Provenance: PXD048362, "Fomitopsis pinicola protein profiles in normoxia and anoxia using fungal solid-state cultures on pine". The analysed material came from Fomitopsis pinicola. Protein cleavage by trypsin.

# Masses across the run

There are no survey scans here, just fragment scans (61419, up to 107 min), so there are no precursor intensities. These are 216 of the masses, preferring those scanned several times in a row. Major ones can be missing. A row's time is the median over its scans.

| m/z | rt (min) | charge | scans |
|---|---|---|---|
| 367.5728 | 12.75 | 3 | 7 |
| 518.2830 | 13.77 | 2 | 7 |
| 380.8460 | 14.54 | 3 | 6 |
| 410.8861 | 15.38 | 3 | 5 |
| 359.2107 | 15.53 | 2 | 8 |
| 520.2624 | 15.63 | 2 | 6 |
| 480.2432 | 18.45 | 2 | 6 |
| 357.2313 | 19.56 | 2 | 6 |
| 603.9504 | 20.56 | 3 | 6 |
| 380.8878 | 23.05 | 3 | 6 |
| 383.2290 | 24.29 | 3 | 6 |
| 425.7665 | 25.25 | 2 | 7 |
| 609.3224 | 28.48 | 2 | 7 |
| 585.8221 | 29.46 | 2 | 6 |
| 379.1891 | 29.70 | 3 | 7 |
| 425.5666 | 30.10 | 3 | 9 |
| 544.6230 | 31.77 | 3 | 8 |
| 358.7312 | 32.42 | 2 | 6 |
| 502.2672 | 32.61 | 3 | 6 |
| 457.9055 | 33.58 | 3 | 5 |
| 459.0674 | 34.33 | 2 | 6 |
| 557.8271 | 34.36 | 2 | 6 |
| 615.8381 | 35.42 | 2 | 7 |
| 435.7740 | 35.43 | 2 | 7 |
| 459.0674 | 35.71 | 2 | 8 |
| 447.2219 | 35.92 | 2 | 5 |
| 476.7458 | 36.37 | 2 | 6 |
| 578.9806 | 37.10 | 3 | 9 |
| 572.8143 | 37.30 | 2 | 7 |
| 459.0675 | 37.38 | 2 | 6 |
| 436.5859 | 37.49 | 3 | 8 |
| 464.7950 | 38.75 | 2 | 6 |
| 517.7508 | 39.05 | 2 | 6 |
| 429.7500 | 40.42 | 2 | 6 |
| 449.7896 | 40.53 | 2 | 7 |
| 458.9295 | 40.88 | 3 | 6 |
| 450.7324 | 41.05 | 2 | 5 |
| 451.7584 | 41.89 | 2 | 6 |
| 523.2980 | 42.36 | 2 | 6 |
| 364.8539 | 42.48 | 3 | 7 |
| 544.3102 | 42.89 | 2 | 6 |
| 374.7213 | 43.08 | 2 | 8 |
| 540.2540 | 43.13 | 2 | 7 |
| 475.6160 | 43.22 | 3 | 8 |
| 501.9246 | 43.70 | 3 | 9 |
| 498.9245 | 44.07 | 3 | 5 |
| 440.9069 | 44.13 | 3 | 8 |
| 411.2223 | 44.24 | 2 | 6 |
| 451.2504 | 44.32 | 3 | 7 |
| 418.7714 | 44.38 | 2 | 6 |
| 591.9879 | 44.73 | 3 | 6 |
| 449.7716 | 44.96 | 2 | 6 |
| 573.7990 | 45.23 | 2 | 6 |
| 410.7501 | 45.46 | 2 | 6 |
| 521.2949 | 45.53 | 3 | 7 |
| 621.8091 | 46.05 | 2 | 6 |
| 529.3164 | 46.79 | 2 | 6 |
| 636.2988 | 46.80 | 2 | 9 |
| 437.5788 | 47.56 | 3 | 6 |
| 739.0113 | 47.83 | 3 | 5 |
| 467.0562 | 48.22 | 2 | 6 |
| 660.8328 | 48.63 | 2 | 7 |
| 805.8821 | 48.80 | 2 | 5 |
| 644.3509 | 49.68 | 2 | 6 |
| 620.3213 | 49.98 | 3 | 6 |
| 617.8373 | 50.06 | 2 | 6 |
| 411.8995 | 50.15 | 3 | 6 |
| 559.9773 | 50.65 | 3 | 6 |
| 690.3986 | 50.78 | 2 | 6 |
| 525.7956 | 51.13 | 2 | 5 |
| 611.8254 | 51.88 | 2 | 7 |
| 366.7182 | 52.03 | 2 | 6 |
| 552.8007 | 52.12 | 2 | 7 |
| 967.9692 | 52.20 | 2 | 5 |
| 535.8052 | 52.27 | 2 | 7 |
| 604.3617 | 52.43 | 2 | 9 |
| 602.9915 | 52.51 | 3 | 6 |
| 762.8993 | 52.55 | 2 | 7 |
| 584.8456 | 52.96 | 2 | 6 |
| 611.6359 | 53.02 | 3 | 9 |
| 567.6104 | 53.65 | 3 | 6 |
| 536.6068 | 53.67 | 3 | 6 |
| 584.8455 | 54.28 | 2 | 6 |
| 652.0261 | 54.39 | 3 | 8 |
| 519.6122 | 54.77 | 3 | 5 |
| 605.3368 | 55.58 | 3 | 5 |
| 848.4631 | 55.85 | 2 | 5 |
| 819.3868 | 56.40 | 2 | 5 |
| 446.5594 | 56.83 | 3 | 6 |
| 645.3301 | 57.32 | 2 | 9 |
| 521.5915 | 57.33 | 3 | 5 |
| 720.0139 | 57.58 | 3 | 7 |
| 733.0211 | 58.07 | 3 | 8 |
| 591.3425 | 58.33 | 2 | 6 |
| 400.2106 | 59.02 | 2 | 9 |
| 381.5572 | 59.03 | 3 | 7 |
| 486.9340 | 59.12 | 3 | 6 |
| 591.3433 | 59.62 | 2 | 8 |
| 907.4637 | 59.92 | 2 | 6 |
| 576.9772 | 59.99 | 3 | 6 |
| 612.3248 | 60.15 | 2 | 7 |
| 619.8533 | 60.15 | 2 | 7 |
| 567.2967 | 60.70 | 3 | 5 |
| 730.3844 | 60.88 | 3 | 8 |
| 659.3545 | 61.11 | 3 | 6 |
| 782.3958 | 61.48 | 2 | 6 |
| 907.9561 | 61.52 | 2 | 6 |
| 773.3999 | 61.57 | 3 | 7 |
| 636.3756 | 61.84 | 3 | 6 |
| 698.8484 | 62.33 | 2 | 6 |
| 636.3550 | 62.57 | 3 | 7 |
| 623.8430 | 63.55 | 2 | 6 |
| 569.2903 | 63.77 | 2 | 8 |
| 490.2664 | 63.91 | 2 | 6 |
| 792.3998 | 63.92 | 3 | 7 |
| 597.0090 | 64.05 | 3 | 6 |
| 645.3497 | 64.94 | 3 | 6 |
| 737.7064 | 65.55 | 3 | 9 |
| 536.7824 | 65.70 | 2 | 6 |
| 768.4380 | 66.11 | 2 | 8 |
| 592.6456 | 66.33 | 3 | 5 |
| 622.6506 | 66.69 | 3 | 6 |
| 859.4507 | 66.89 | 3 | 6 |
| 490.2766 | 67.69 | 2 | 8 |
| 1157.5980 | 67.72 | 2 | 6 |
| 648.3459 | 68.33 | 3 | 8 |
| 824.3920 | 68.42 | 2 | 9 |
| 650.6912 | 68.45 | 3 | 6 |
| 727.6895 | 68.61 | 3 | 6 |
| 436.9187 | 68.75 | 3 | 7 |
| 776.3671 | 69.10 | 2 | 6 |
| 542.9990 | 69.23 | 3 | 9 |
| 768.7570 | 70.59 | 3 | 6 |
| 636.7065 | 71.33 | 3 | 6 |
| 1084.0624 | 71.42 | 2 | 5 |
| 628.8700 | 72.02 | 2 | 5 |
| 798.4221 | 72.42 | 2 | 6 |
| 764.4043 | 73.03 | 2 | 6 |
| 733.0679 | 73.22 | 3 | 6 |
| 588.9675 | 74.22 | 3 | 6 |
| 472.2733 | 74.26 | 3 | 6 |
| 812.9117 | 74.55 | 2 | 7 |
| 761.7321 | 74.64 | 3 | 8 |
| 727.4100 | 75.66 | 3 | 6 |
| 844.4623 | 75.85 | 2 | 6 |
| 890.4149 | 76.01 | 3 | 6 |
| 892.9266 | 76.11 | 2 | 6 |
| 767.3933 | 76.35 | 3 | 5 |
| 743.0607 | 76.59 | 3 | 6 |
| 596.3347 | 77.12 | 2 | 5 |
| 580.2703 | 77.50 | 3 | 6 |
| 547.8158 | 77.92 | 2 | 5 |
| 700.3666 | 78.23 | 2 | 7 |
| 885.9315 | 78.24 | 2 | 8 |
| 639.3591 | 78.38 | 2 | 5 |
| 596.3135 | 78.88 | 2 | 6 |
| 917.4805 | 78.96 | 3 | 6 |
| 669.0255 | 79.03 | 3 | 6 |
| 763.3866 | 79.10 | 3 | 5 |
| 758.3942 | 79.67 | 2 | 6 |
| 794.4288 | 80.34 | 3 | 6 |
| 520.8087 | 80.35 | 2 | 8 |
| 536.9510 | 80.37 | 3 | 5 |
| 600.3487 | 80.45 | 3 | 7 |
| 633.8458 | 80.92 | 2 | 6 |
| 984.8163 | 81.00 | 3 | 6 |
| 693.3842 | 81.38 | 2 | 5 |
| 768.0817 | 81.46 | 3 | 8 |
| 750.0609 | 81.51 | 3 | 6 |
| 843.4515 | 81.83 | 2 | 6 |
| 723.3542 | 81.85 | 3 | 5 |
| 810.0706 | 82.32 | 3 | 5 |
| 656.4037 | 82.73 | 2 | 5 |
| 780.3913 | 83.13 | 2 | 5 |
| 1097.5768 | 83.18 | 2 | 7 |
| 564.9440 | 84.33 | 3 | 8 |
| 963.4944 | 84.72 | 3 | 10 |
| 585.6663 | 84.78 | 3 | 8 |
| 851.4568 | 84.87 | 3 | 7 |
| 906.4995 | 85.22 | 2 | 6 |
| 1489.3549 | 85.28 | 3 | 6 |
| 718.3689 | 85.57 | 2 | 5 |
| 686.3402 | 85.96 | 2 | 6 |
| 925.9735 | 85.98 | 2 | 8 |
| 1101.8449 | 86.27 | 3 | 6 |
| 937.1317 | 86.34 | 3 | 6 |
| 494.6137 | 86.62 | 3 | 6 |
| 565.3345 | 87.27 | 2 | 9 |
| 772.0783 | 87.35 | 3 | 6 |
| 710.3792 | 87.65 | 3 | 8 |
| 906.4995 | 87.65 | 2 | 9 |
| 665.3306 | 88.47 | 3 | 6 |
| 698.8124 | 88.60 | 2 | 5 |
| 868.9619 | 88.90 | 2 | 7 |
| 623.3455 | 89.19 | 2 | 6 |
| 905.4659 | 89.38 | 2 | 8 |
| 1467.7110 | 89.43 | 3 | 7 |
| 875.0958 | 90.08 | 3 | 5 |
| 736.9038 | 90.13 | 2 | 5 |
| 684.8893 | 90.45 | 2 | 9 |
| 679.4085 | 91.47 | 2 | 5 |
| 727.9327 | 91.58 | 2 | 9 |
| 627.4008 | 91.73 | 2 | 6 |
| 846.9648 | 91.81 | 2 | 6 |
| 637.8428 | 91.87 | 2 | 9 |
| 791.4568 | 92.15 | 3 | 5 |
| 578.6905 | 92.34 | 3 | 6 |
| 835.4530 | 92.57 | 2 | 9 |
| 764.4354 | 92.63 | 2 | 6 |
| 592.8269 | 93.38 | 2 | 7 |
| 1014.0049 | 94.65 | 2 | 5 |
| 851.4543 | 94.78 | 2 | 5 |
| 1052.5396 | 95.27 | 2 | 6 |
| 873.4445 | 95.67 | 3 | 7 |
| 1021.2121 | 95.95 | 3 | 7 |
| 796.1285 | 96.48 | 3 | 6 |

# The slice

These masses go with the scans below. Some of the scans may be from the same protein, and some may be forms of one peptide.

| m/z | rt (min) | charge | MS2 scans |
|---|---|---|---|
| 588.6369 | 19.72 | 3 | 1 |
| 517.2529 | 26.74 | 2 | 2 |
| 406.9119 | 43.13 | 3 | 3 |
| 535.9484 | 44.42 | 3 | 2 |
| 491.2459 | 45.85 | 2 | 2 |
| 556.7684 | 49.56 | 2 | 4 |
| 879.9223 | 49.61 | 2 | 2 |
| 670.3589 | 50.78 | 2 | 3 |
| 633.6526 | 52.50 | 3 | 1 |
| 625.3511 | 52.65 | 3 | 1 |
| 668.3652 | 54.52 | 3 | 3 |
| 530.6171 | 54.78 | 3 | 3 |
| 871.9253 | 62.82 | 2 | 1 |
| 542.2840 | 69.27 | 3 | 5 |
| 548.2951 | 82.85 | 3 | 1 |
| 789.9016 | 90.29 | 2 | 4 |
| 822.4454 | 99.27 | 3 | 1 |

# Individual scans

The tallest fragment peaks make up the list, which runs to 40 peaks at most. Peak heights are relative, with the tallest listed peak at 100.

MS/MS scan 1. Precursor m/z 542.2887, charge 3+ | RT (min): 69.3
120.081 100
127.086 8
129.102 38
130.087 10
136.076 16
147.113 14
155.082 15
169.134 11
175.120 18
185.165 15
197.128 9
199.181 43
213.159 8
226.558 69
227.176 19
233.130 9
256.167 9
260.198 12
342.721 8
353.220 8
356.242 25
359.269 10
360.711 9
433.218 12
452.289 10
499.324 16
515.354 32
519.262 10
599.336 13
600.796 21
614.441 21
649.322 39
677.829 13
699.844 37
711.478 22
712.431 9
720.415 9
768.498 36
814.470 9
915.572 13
Peptide call: IITPYAMDFELRR - 0.99
Source protein: PAS domain-containing protein (FOMPIDRAFT_1032339, S8DZE2, Fomitopsis schrenkii)
Matched peaks:
| m/z | ion |
|---|---|
| 120.081 | Imm-F |
| 136.076 | Imm-Y |
| 175.120 | y1 |
| 199.181 | a2 |
| 227.176 | b2 |
| 360.711 | y5^2 |
| 433.218 | y10^3 |
| 519.262 | y8^2 |
| 600.796 | y9^2 |
| 649.322 | y10^2 |
| 699.844 | y11^2 |
| 720.415 | y5 |
Looks chimeric with: IVKEEIFGPVGVVIK/3 at m/z 543.00, with y1 147.113, b2 213.159, y2 260.198, y5 515.354, b5 599.336, y7 711.478, y8 768.498, y9 915.572

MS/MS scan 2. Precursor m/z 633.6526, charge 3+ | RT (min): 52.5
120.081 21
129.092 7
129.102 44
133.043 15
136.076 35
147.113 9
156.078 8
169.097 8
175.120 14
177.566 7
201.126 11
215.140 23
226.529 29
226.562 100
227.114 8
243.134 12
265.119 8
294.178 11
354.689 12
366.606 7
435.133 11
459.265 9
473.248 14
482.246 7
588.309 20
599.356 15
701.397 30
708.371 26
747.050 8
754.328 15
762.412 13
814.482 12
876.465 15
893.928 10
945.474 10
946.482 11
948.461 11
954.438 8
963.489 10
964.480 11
Peptide call: RLVTEYNSPMPAVDVAH - 0.90
Source protein: NAD-binding protein (FOMPIDRAFT_160588, S8FYR4, Fomitopsis schrenkii)
Matched peaks:
| m/z | ion |
|---|---|
| 136.076 | Imm-Y |
| 156.078 | y1 |
| 227.114 | y2 |
| 354.689 | y7^2 |
| 473.248 | b8-H2O^2 |
| 482.246 | b8^2 |
| 599.356 | b5 |
| 708.371 | y7 |
| 762.412 | b6 |
| 876.465 | b7 |
| 945.474 | b8-H2O |
| 946.482 | b8-H2O 13C |
| 963.489 | b8 |

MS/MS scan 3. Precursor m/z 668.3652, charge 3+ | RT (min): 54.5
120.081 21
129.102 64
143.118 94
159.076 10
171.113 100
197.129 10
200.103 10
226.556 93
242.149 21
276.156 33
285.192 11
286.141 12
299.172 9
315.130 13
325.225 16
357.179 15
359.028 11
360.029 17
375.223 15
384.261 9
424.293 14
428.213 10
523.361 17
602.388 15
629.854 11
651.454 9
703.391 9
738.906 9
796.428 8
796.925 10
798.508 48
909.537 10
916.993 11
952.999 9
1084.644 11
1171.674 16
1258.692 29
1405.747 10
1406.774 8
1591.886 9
Peptide call: VAAGLDAFSSSAQPVKVVKE - 0.99
Source protein: NAD-binding protein (FOMPIDRAFT_160588, S8FYR4, Fomitopsis schrenkii)
Matched peaks:
| m/z | ion |
|---|---|
| 120.081 | Imm-F |
| 143.118 | a2 |
| 159.076 | int(SA) |
| 171.113 | b2 |
| 197.129 | int(PV) |
| 200.103 | int(AQ) |
| 242.149 | b3 |
| 276.156 | y2 |
| 286.141 | int(GLD) |
| 299.172 | b4 |
| 325.225 | int(PVK) |
| 357.179 | int(AGLD) |
| 375.223 | y3 |
| 424.293 | int(PVKV) |
| 523.361 | int(PVKVV) |
| 602.388 | y5 |
| 629.854 | y12^2 |
| 651.454 | int(PVKVVK) |
| 703.391 | y13^2 |
| 738.906 | y14^2 |
| 796.428 | y15^2 |
| 796.925 | y15^2 13C |
| 798.508 | y7 |
| 909.537 | y8-NH3 |
| 916.993 | y18^2 |
| 1084.644 | y10 |
| 1171.674 | y11 |
| 1258.692 | y12 |
| 1405.747 | y13 |

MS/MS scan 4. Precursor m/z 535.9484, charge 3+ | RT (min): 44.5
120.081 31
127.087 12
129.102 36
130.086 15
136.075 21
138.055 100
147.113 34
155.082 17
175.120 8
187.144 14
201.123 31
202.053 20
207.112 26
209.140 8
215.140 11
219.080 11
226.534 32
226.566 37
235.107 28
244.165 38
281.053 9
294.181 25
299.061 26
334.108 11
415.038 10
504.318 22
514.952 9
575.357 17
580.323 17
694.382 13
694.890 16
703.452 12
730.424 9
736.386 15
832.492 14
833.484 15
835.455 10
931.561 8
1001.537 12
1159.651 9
Peptide call: AM[Oxidation]DLGGNVEKAPIFK - 0.99
Source protein: NAD-binding protein (FOMPIDRAFT_160588, S8FYR4, Fomitopsis schrenkii)
Matched peaks:
| m/z | ion |
|---|---|
| 120.081 | Imm-F |
| 129.102 | y1-H2O |
| 130.086 | y1-NH3 |
| 147.113 | y1 |
| 155.082 | b2-CH4SO |
| 219.080 | b2 |
| 294.181 | y2 |
| 334.108 | b3 |
| 504.318 | y4 |
| 575.357 | y5 |
| 580.323 | y11^2 |
| 694.382 | y13^2 |
| 703.452 | y6 |
| 832.492 | y7 |
| 931.561 | y8 |
| 1159.651 | y11 |

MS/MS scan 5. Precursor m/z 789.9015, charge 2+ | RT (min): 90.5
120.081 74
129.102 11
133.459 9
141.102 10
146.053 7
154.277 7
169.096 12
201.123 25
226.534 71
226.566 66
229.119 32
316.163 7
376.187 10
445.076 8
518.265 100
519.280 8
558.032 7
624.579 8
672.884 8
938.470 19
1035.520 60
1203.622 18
Peptide call: DLFPAPPFVNYGNK - 0.90
Source protein: NAD-binding protein (FOMPIDRAFT_160588, S8FYR4, Fomitopsis schrenkii)
Matched peaks:
| m/z | ion |
|---|---|
| 120.081 | Imm-F |
| 129.102 | y1-H2O |
| 141.102 | int(PA-CO) |
| 169.096 | int(PA) |
| 201.123 | a2 |
| 229.119 | b2 |
| 316.163 | int(FPA) |
| 376.187 | b3 |
| 518.265 | y9^2 |
| 938.470 | y8 |
| 1035.520 | y9 |
| 1203.622 | y11 |

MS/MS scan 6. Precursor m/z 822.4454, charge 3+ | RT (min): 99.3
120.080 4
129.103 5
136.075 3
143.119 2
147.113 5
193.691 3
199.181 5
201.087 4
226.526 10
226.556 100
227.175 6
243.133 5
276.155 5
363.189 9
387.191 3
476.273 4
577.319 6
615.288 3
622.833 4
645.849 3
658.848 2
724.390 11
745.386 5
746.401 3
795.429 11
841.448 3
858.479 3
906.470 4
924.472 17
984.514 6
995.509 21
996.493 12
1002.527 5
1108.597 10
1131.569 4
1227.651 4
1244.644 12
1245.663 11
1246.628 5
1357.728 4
Peptide call: LIGNSM[Oxidation]ILGSLEILAEAFTLSEK - 0.99
Source protein: NAD-binding protein (FOMPIDRAFT_160588, S8FYR4, Fomitopsis schrenkii)
Matched peaks:
| m/z | ion |
|---|---|
| 120.080 | Imm-F |
| 129.103 | y1-H2O |
| 147.113 | y1 |
| 199.181 | a2 |
| 201.087 | int(AE) |
| 227.175 | b2 |
| 243.133 | int(LE) |
| 276.155 | y2 |
| 363.189 | y3 |
| 387.191 | int(GSLE) |
| 476.273 | y4 |
| 577.319 | y5 |
| 615.288 | b6-NH3 |
| 724.390 | y6 |
| 745.386 | b7 |
| 795.429 | y7 |
| 841.448 | b8-NH3 |
| 858.479 | b8 |
| 906.470 | y8-H2O |
| 924.472 | y8 |
| 984.514 | b10-H2O |
| 995.509 | y9 |
| 1002.527 | b10 |
| 1108.597 | y10 |
| 1227.651 | b12-NH3 |
| 1244.644 | b12 |
| 1357.728 | b13 |

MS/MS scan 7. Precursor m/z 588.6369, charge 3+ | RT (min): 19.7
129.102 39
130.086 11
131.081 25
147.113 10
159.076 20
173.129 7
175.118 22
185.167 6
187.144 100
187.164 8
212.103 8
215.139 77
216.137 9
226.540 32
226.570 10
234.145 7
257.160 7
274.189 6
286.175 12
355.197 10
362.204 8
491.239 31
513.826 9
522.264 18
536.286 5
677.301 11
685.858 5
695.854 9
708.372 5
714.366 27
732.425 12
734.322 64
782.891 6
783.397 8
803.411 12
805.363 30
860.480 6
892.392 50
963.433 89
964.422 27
Peptide call: SASKC[Carbamidomethyl]EQLQKELGASK - 0.90
Source protein: NAD-binding protein (FOMPIDRAFT_160588, S8FYR4, Fomitopsis schrenkii)
Matched peaks:
| m/z | ion |
|---|---|
| 129.102 | y1-H2O |
| 130.086 | y1-NH3 |
| 131.081 | a2 |
| 147.113 | y1 |
| 159.076 | b2 |
| 216.137 | y2-H2O |
| 234.145 | y2 |
| 362.204 | y4 |
| 695.854 | y12^2 |
| 732.425 | y7 |
| 803.411 | y14^2 |
| 860.480 | y8 |
Looks chimeric with: TLASAGADGC[Carbamidomethyl]VR/2 at m/z 589.29, with y1 175.118, b2 215.139, y2 274.189, b3 286.175, y4 491.239, y6 677.301, y7 734.322, y8 805.363, y9 892.392, y10 963.433

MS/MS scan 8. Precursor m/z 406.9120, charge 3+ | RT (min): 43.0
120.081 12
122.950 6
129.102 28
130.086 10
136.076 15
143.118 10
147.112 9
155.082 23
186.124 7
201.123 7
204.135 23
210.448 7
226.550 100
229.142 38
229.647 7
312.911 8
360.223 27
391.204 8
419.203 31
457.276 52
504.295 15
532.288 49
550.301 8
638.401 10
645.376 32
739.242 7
Peptide call: EVAHILVPGVGK - 0.90
Source protein: NAD-binding protein (FOMPIDRAFT_160588, S8FYR4, Fomitopsis schrenkii)
Matched peaks:
| m/z | ion |
|---|---|
| 129.102 | y1-H2O |
| 130.086 | y1-NH3 |
| 147.112 | y1 |
| 155.082 | int(PG) |
| 186.124 | y2-H2O |
| 201.123 | a2 |
| 204.135 | y2 |
| 229.142 | y5^2 |
| 360.223 | y4 |
| 419.203 | b4-H2O |
| 457.276 | y5 |
| 532.288 | b5-H2O |
| 550.301 | b5 |
| 645.376 | b6-H2O |

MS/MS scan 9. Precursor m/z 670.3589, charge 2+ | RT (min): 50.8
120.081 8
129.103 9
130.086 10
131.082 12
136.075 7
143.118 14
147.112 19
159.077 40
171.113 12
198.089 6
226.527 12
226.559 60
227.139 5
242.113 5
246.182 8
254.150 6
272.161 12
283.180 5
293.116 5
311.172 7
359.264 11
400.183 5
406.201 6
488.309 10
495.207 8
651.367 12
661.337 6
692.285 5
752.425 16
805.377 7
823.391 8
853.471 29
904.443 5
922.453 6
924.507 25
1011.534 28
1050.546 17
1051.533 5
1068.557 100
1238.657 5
Peptide call: TGIGSATTYELVK - 0.99
Source protein: NAD-binding protein (FOMPIDRAFT_160588, S8FYR4, Fomitopsis schrenkii)
Matched peaks:
| m/z | ion |
|---|---|
| 129.103 | y1-H2O |
| 130.086 | y1-NH3 |
| 131.082 | a2 |
| 136.075 | Imm-Y |
| 143.118 | int(GI-CO) |
| 147.112 | y1 |
| 159.077 | b2 |
| 171.113 | int(GI) |
| 246.182 | y2 |
| 254.150 | b3-H2O |
| 272.161 | b3 |
| 293.116 | int(YE) |
| 311.172 | b4-H2O |
| 359.264 | y3 |
| 406.201 | int(YEL) |
| 488.309 | y4 |
| 495.207 | int(TTYE) |
| 651.367 | y5 |
| 752.425 | y6 |
| 853.471 | y7 |
| 924.507 | y8 |
| 1011.534 | y9 |
| 1050.546 | y10-H2O |
| 1051.533 | y10-NH3 |
| 1068.557 | y10 |
| 1238.657 | y12 |

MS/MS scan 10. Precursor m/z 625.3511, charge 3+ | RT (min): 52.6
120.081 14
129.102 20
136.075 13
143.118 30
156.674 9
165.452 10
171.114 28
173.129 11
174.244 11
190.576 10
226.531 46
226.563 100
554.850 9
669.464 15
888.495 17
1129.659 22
Compared with scan 3, the neutral mass is about 129.04 Da lighter. The peaks in common include that scan's b2. Moved by the same mass: that scan's y7 to 669.464 (y6 here), y12 to 1129.659 (y11 here).
Peptide call: VAAGLDAFSSSAQPVKVVK - 0.60
Source protein: NAD-binding protein (FOMPIDRAFT_160588, S8FYR4, Fomitopsis schrenkii), if the peptide is right
Matched peaks:
| m/z | ion |
|---|---|
| 120.081 | Imm-F |
| 129.102 | y1-H2O |
| 143.118 | a2 |
| 171.114 | b2 |
| 173.129 | y3^2 |
| 669.464 | y6 |
| 1129.659 | y11 |

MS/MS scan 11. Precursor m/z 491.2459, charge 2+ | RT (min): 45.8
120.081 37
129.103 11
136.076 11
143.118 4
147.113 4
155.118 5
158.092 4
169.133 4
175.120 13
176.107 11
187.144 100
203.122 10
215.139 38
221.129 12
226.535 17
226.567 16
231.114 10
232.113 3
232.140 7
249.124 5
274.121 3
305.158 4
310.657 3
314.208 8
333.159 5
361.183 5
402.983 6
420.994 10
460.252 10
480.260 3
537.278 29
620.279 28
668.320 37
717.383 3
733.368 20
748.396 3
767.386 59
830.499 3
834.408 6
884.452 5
Peptide call: FTLC[Carbamidomethyl]VEGR - 0.99
Source protein: PAS domain-containing protein (FOMPIDRAFT_1032339, S8DZE2, Fomitopsis schrenkii)
Matched peaks:
| m/z | ion |
|---|---|
| 120.081 | Imm-F |
| 158.092 | y1-NH3 |
| 175.120 | y1 |
| 221.129 | a2 |
| 231.114 | b2-H2O |
| 232.140 | y2 |
| 249.124 | b2 |
| 361.183 | y3 |
| 460.252 | y4 |
| 620.279 | y5 |
| 733.368 | y6 |
| 834.408 | y7 |

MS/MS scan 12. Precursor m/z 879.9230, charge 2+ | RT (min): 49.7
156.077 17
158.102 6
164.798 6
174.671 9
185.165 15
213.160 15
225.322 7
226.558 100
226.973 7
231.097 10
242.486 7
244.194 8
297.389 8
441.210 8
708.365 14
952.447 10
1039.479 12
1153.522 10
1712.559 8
Peptide call: LVTEYNSPM[Oxidation]PAVDVAH - 0.90
Source protein: NAD-binding protein (FOMPIDRAFT_160588, S8FYR4, Fomitopsis schrenkii)
Matched peaks:
| m/z | ion |
|---|---|
| 156.077 | y1 |
| 185.165 | a2 |
| 213.160 | b2 |
| 441.210 | y4 |
| 708.365 | y7 |
| 952.447 | y9 |
| 1039.479 | y10 |
| 1153.522 | y11 |

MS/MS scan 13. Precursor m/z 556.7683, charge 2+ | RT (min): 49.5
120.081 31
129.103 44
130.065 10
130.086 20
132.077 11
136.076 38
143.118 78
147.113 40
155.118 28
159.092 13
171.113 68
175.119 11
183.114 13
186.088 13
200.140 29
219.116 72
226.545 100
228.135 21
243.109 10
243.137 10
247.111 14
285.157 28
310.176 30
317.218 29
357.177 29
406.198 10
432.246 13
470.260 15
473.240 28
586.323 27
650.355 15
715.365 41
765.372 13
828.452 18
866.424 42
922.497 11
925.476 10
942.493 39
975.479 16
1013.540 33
Peptide call: M[Oxidation]VTDAFDGLK - 0.99
Source protein: NAD-binding protein (FOMPIDRAFT_160588, S8FYR4, Fomitopsis schrenkii)
Matched peaks:
| m/z | ion |
|---|---|
| 120.081 | Imm-F |
| 129.103 | y1-H2O |
| 130.086 | y1-NH3 |
| 147.113 | y1 |
| 183.114 | b2-CH4SO |
| 219.116 | a2 |
| 247.111 | b2 |
| 317.218 | y3 |
| 432.246 | y4 |
| 650.355 | y6 |
| 765.372 | y7 |
| 866.424 | y8 |
Looks chimeric with: VANIEIYYK/2 at m/z 556.80, with b2 171.113, b3 285.157, y2 310.176, y3 473.240, y4 586.323, y5 715.365, y6 828.452, y7 942.493

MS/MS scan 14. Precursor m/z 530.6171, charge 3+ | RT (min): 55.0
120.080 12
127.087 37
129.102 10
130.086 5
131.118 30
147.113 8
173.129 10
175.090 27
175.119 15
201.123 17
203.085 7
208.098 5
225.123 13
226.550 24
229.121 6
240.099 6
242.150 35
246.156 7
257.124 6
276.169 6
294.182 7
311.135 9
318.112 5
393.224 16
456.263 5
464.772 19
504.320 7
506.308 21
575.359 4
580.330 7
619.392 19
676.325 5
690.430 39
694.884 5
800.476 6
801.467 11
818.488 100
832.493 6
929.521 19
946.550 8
Against scan 4, this peptide measures about 15.99 Da lighter. The peaks in common include that scan's y1, y2, y4, y5, y7 and y11^2. Shifted by that mass: that scan's b2 to 203.085, b3 to 318.112.
Peptide call: AMDLGGNVEKAPIFK - 0.99
Source protein: NAD-binding protein (FOMPIDRAFT_160588, S8FYR4, Fomitopsis schrenkii)
Matched peaks:
| m/z | ion |
|---|---|
| 120.080 | Imm-F |
| 129.102 | y1-H2O |
| 130.086 | y1-NH3 |
| 147.113 | y1 |
| 175.090 | a2 |
| 203.085 | b2 |
| 276.169 | y2-H2O |
| 294.182 | y2 |
| 318.112 | b3 |
| 504.320 | y4 |
| 575.359 | y5 |
| 580.330 | y11^2 |
| 832.493 | y7 |
Looks chimeric with: IQQALLFAR/2 at m/z 530.32, with y1 175.119, b2 242.150, y2 246.156, y3 393.224, y4 506.308, y5 619.392, y6 690.430, y7 818.488, y8 946.550

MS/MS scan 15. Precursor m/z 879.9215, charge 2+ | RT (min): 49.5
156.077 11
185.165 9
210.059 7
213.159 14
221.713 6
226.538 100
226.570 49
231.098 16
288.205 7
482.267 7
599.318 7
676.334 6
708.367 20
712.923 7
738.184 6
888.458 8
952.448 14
The same precursor as scan 12 and at about the same time. The peaks in common include that scan's b2, y1, y7 and y9.
Peptide call: LVTEYNSPM[Oxidation]PAVDVAH - 0.90
Source protein: NAD-binding protein (FOMPIDRAFT_160588, S8FYR4, Fomitopsis schrenkii)
Matched peaks:
| m/z | ion |
|---|---|
| 156.077 | y1 |
| 185.165 | a2 |
| 213.159 | b2 |
| 708.367 | y7 |
| 888.458 | y9-CH4SO |
| 952.448 | y9 |

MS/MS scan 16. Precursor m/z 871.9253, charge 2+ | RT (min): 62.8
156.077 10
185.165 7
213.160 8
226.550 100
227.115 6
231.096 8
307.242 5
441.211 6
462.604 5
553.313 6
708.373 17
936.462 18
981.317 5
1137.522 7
Relative to scan 15, the neutral mass is about 15.99 Da lighter. Recurring here: scan 15's b2, y1 and y7. Shifted by that mass: scan 15's y9 to 936.462.
Peptide call: LVTEYNSPMPAVDVAH - 0.90
Source protein: NAD-binding protein (FOMPIDRAFT_160588, S8FYR4, Fomitopsis schrenkii)
Matched peaks:
| m/z | ion |
|---|---|
| 156.077 | y1 |
| 185.165 | a2 |
| 213.160 | b2 |
| 227.115 | y2 |
| 441.211 | y4 |
| 708.373 | y7 |
| 936.462 | y9 |
| 1137.522 | y11 |

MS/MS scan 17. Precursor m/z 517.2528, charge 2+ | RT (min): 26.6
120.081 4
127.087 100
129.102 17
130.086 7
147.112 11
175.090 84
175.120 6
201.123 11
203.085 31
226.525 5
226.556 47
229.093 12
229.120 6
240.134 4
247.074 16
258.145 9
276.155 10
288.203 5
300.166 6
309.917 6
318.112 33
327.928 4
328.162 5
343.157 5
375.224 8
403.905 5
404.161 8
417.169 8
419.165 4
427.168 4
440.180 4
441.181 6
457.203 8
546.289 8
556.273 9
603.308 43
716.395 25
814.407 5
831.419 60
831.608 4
Relative to scan 14, the neutral mass is about 556.34 Da lighter. Recurring here: that scan's b2, b3 and y1. Moved by the same mass: scan 14's y7 to 276.155 (y2 here).
Peptide call: AMDLGGNVEK - 0.99
Source protein: NAD-binding protein (FOMPIDRAFT_160588, S8FYR4, Fomitopsis schrenkii)
Matched peaks:
| m/z | ion |
|---|---|
| 129.102 | y1-H2O |
| 130.086 | y1-NH3 |
| 147.112 | y1 |
| 175.090 | a2 |
| 201.123 | int(DL-CO) |
| 203.085 | b2 |
| 229.093 | int(GGN) |
| 229.120 | int(DL) |
| 247.074 | int(MD) |
| 258.145 | y2-H2O |
| 276.155 | y2 |
| 318.112 | b3 |
| 328.162 | int(GGNV) |
| 375.224 | y3 |
| 546.289 | y5 |
| 603.308 | y6 |
| 716.395 | y7 |
| 831.419 | y8 |

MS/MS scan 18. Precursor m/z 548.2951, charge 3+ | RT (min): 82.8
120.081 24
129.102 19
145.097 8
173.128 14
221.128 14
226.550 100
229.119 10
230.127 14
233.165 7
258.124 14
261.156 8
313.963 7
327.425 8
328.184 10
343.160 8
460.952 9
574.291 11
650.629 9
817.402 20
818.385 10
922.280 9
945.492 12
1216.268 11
Peptide call: AWIDVIKGWGVNER - 0.90
Source protein: PAS domain-containing protein (FOMPIDRAFT_1032339, S8DZE2, Fomitopsis schrenkii)
Matched peaks:
| m/z | ion |
|---|---|
| 230.127 | a2 |
| 258.124 | b2 |
| 574.291 | y5 |
| 817.402 | y7 |
| 945.492 | y8 |

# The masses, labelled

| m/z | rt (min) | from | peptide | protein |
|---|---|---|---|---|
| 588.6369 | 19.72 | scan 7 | SASKC[Carbamidomethyl]EQLQKELGASK | NAD-binding protein (S8FYR4) |
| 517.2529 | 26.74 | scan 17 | AMDLGGNVEK | NAD-binding protein (S8FYR4) |
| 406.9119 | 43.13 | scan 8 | EVAHILVPGVGK | NAD-binding protein (S8FYR4) |
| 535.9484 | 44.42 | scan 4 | AM[Oxidation]DLGGNVEKAPIFK | NAD-binding protein (S8FYR4) |
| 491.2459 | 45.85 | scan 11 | FTLC[Carbamidomethyl]VEGR | PAS domain-containing protein (S8DZE2) |
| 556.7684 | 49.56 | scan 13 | M[Oxidation]VTDAFDGLK | NAD-binding protein (S8FYR4) |
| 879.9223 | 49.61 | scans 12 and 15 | LVTEYNSPM[Oxidation]PAVDVAH | NAD-binding protein (S8FYR4) |
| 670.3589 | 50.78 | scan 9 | TGIGSATTYELVK | NAD-binding protein (S8FYR4) |
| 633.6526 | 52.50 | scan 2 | RLVTEYNSPMPAVDVAH | NAD-binding protein (S8FYR4) |
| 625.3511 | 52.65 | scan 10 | VAAGLDAFSSSAQPVKVVK (uncertain) | NAD-binding protein (S8FYR4), if the peptide is right |
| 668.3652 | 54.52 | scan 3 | VAAGLDAFSSSAQPVKVVKE | NAD-binding protein (S8FYR4) |
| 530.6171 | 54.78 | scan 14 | AMDLGGNVEKAPIFK | NAD-binding protein (S8FYR4) |
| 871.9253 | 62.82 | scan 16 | LVTEYNSPMPAVDVAH | NAD-binding protein (S8FYR4) |
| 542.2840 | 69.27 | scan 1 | IITPYAMDFELRR | PAS domain-containing protein (S8DZE2) |
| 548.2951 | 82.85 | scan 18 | AWIDVIKGWGVNER | PAS domain-containing protein (S8DZE2) |
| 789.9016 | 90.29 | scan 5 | DLFPAPPFVNYGNK | NAD-binding protein (S8FYR4) |
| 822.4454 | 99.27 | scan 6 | LIGNSM[Oxidation]ILGSLEILAEAFTLSEK | NAD-binding protein (S8FYR4) |

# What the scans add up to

- Scans 1, 11 and 18: 3 peptides of PAS domain-containing protein (FOMPIDRAFT_1032339, S8DZE2, Fomitopsis schrenkii). These scans cover residues 126-138, 237-250 and 263-270 of its 347 residues.
- Scans 2, 3, 4, 5, 6, 7, 8, 9, 12, 13, 14, 15, 16 and 17: 11 peptides of NAD-binding protein (FOMPIDRAFT_160588, S8FYR4, Fomitopsis schrenkii). These scans cover residues 62-77, 182-193, 195-269, 285-301 and 336-355 of its 355 residues. Scan 10 may belong here too.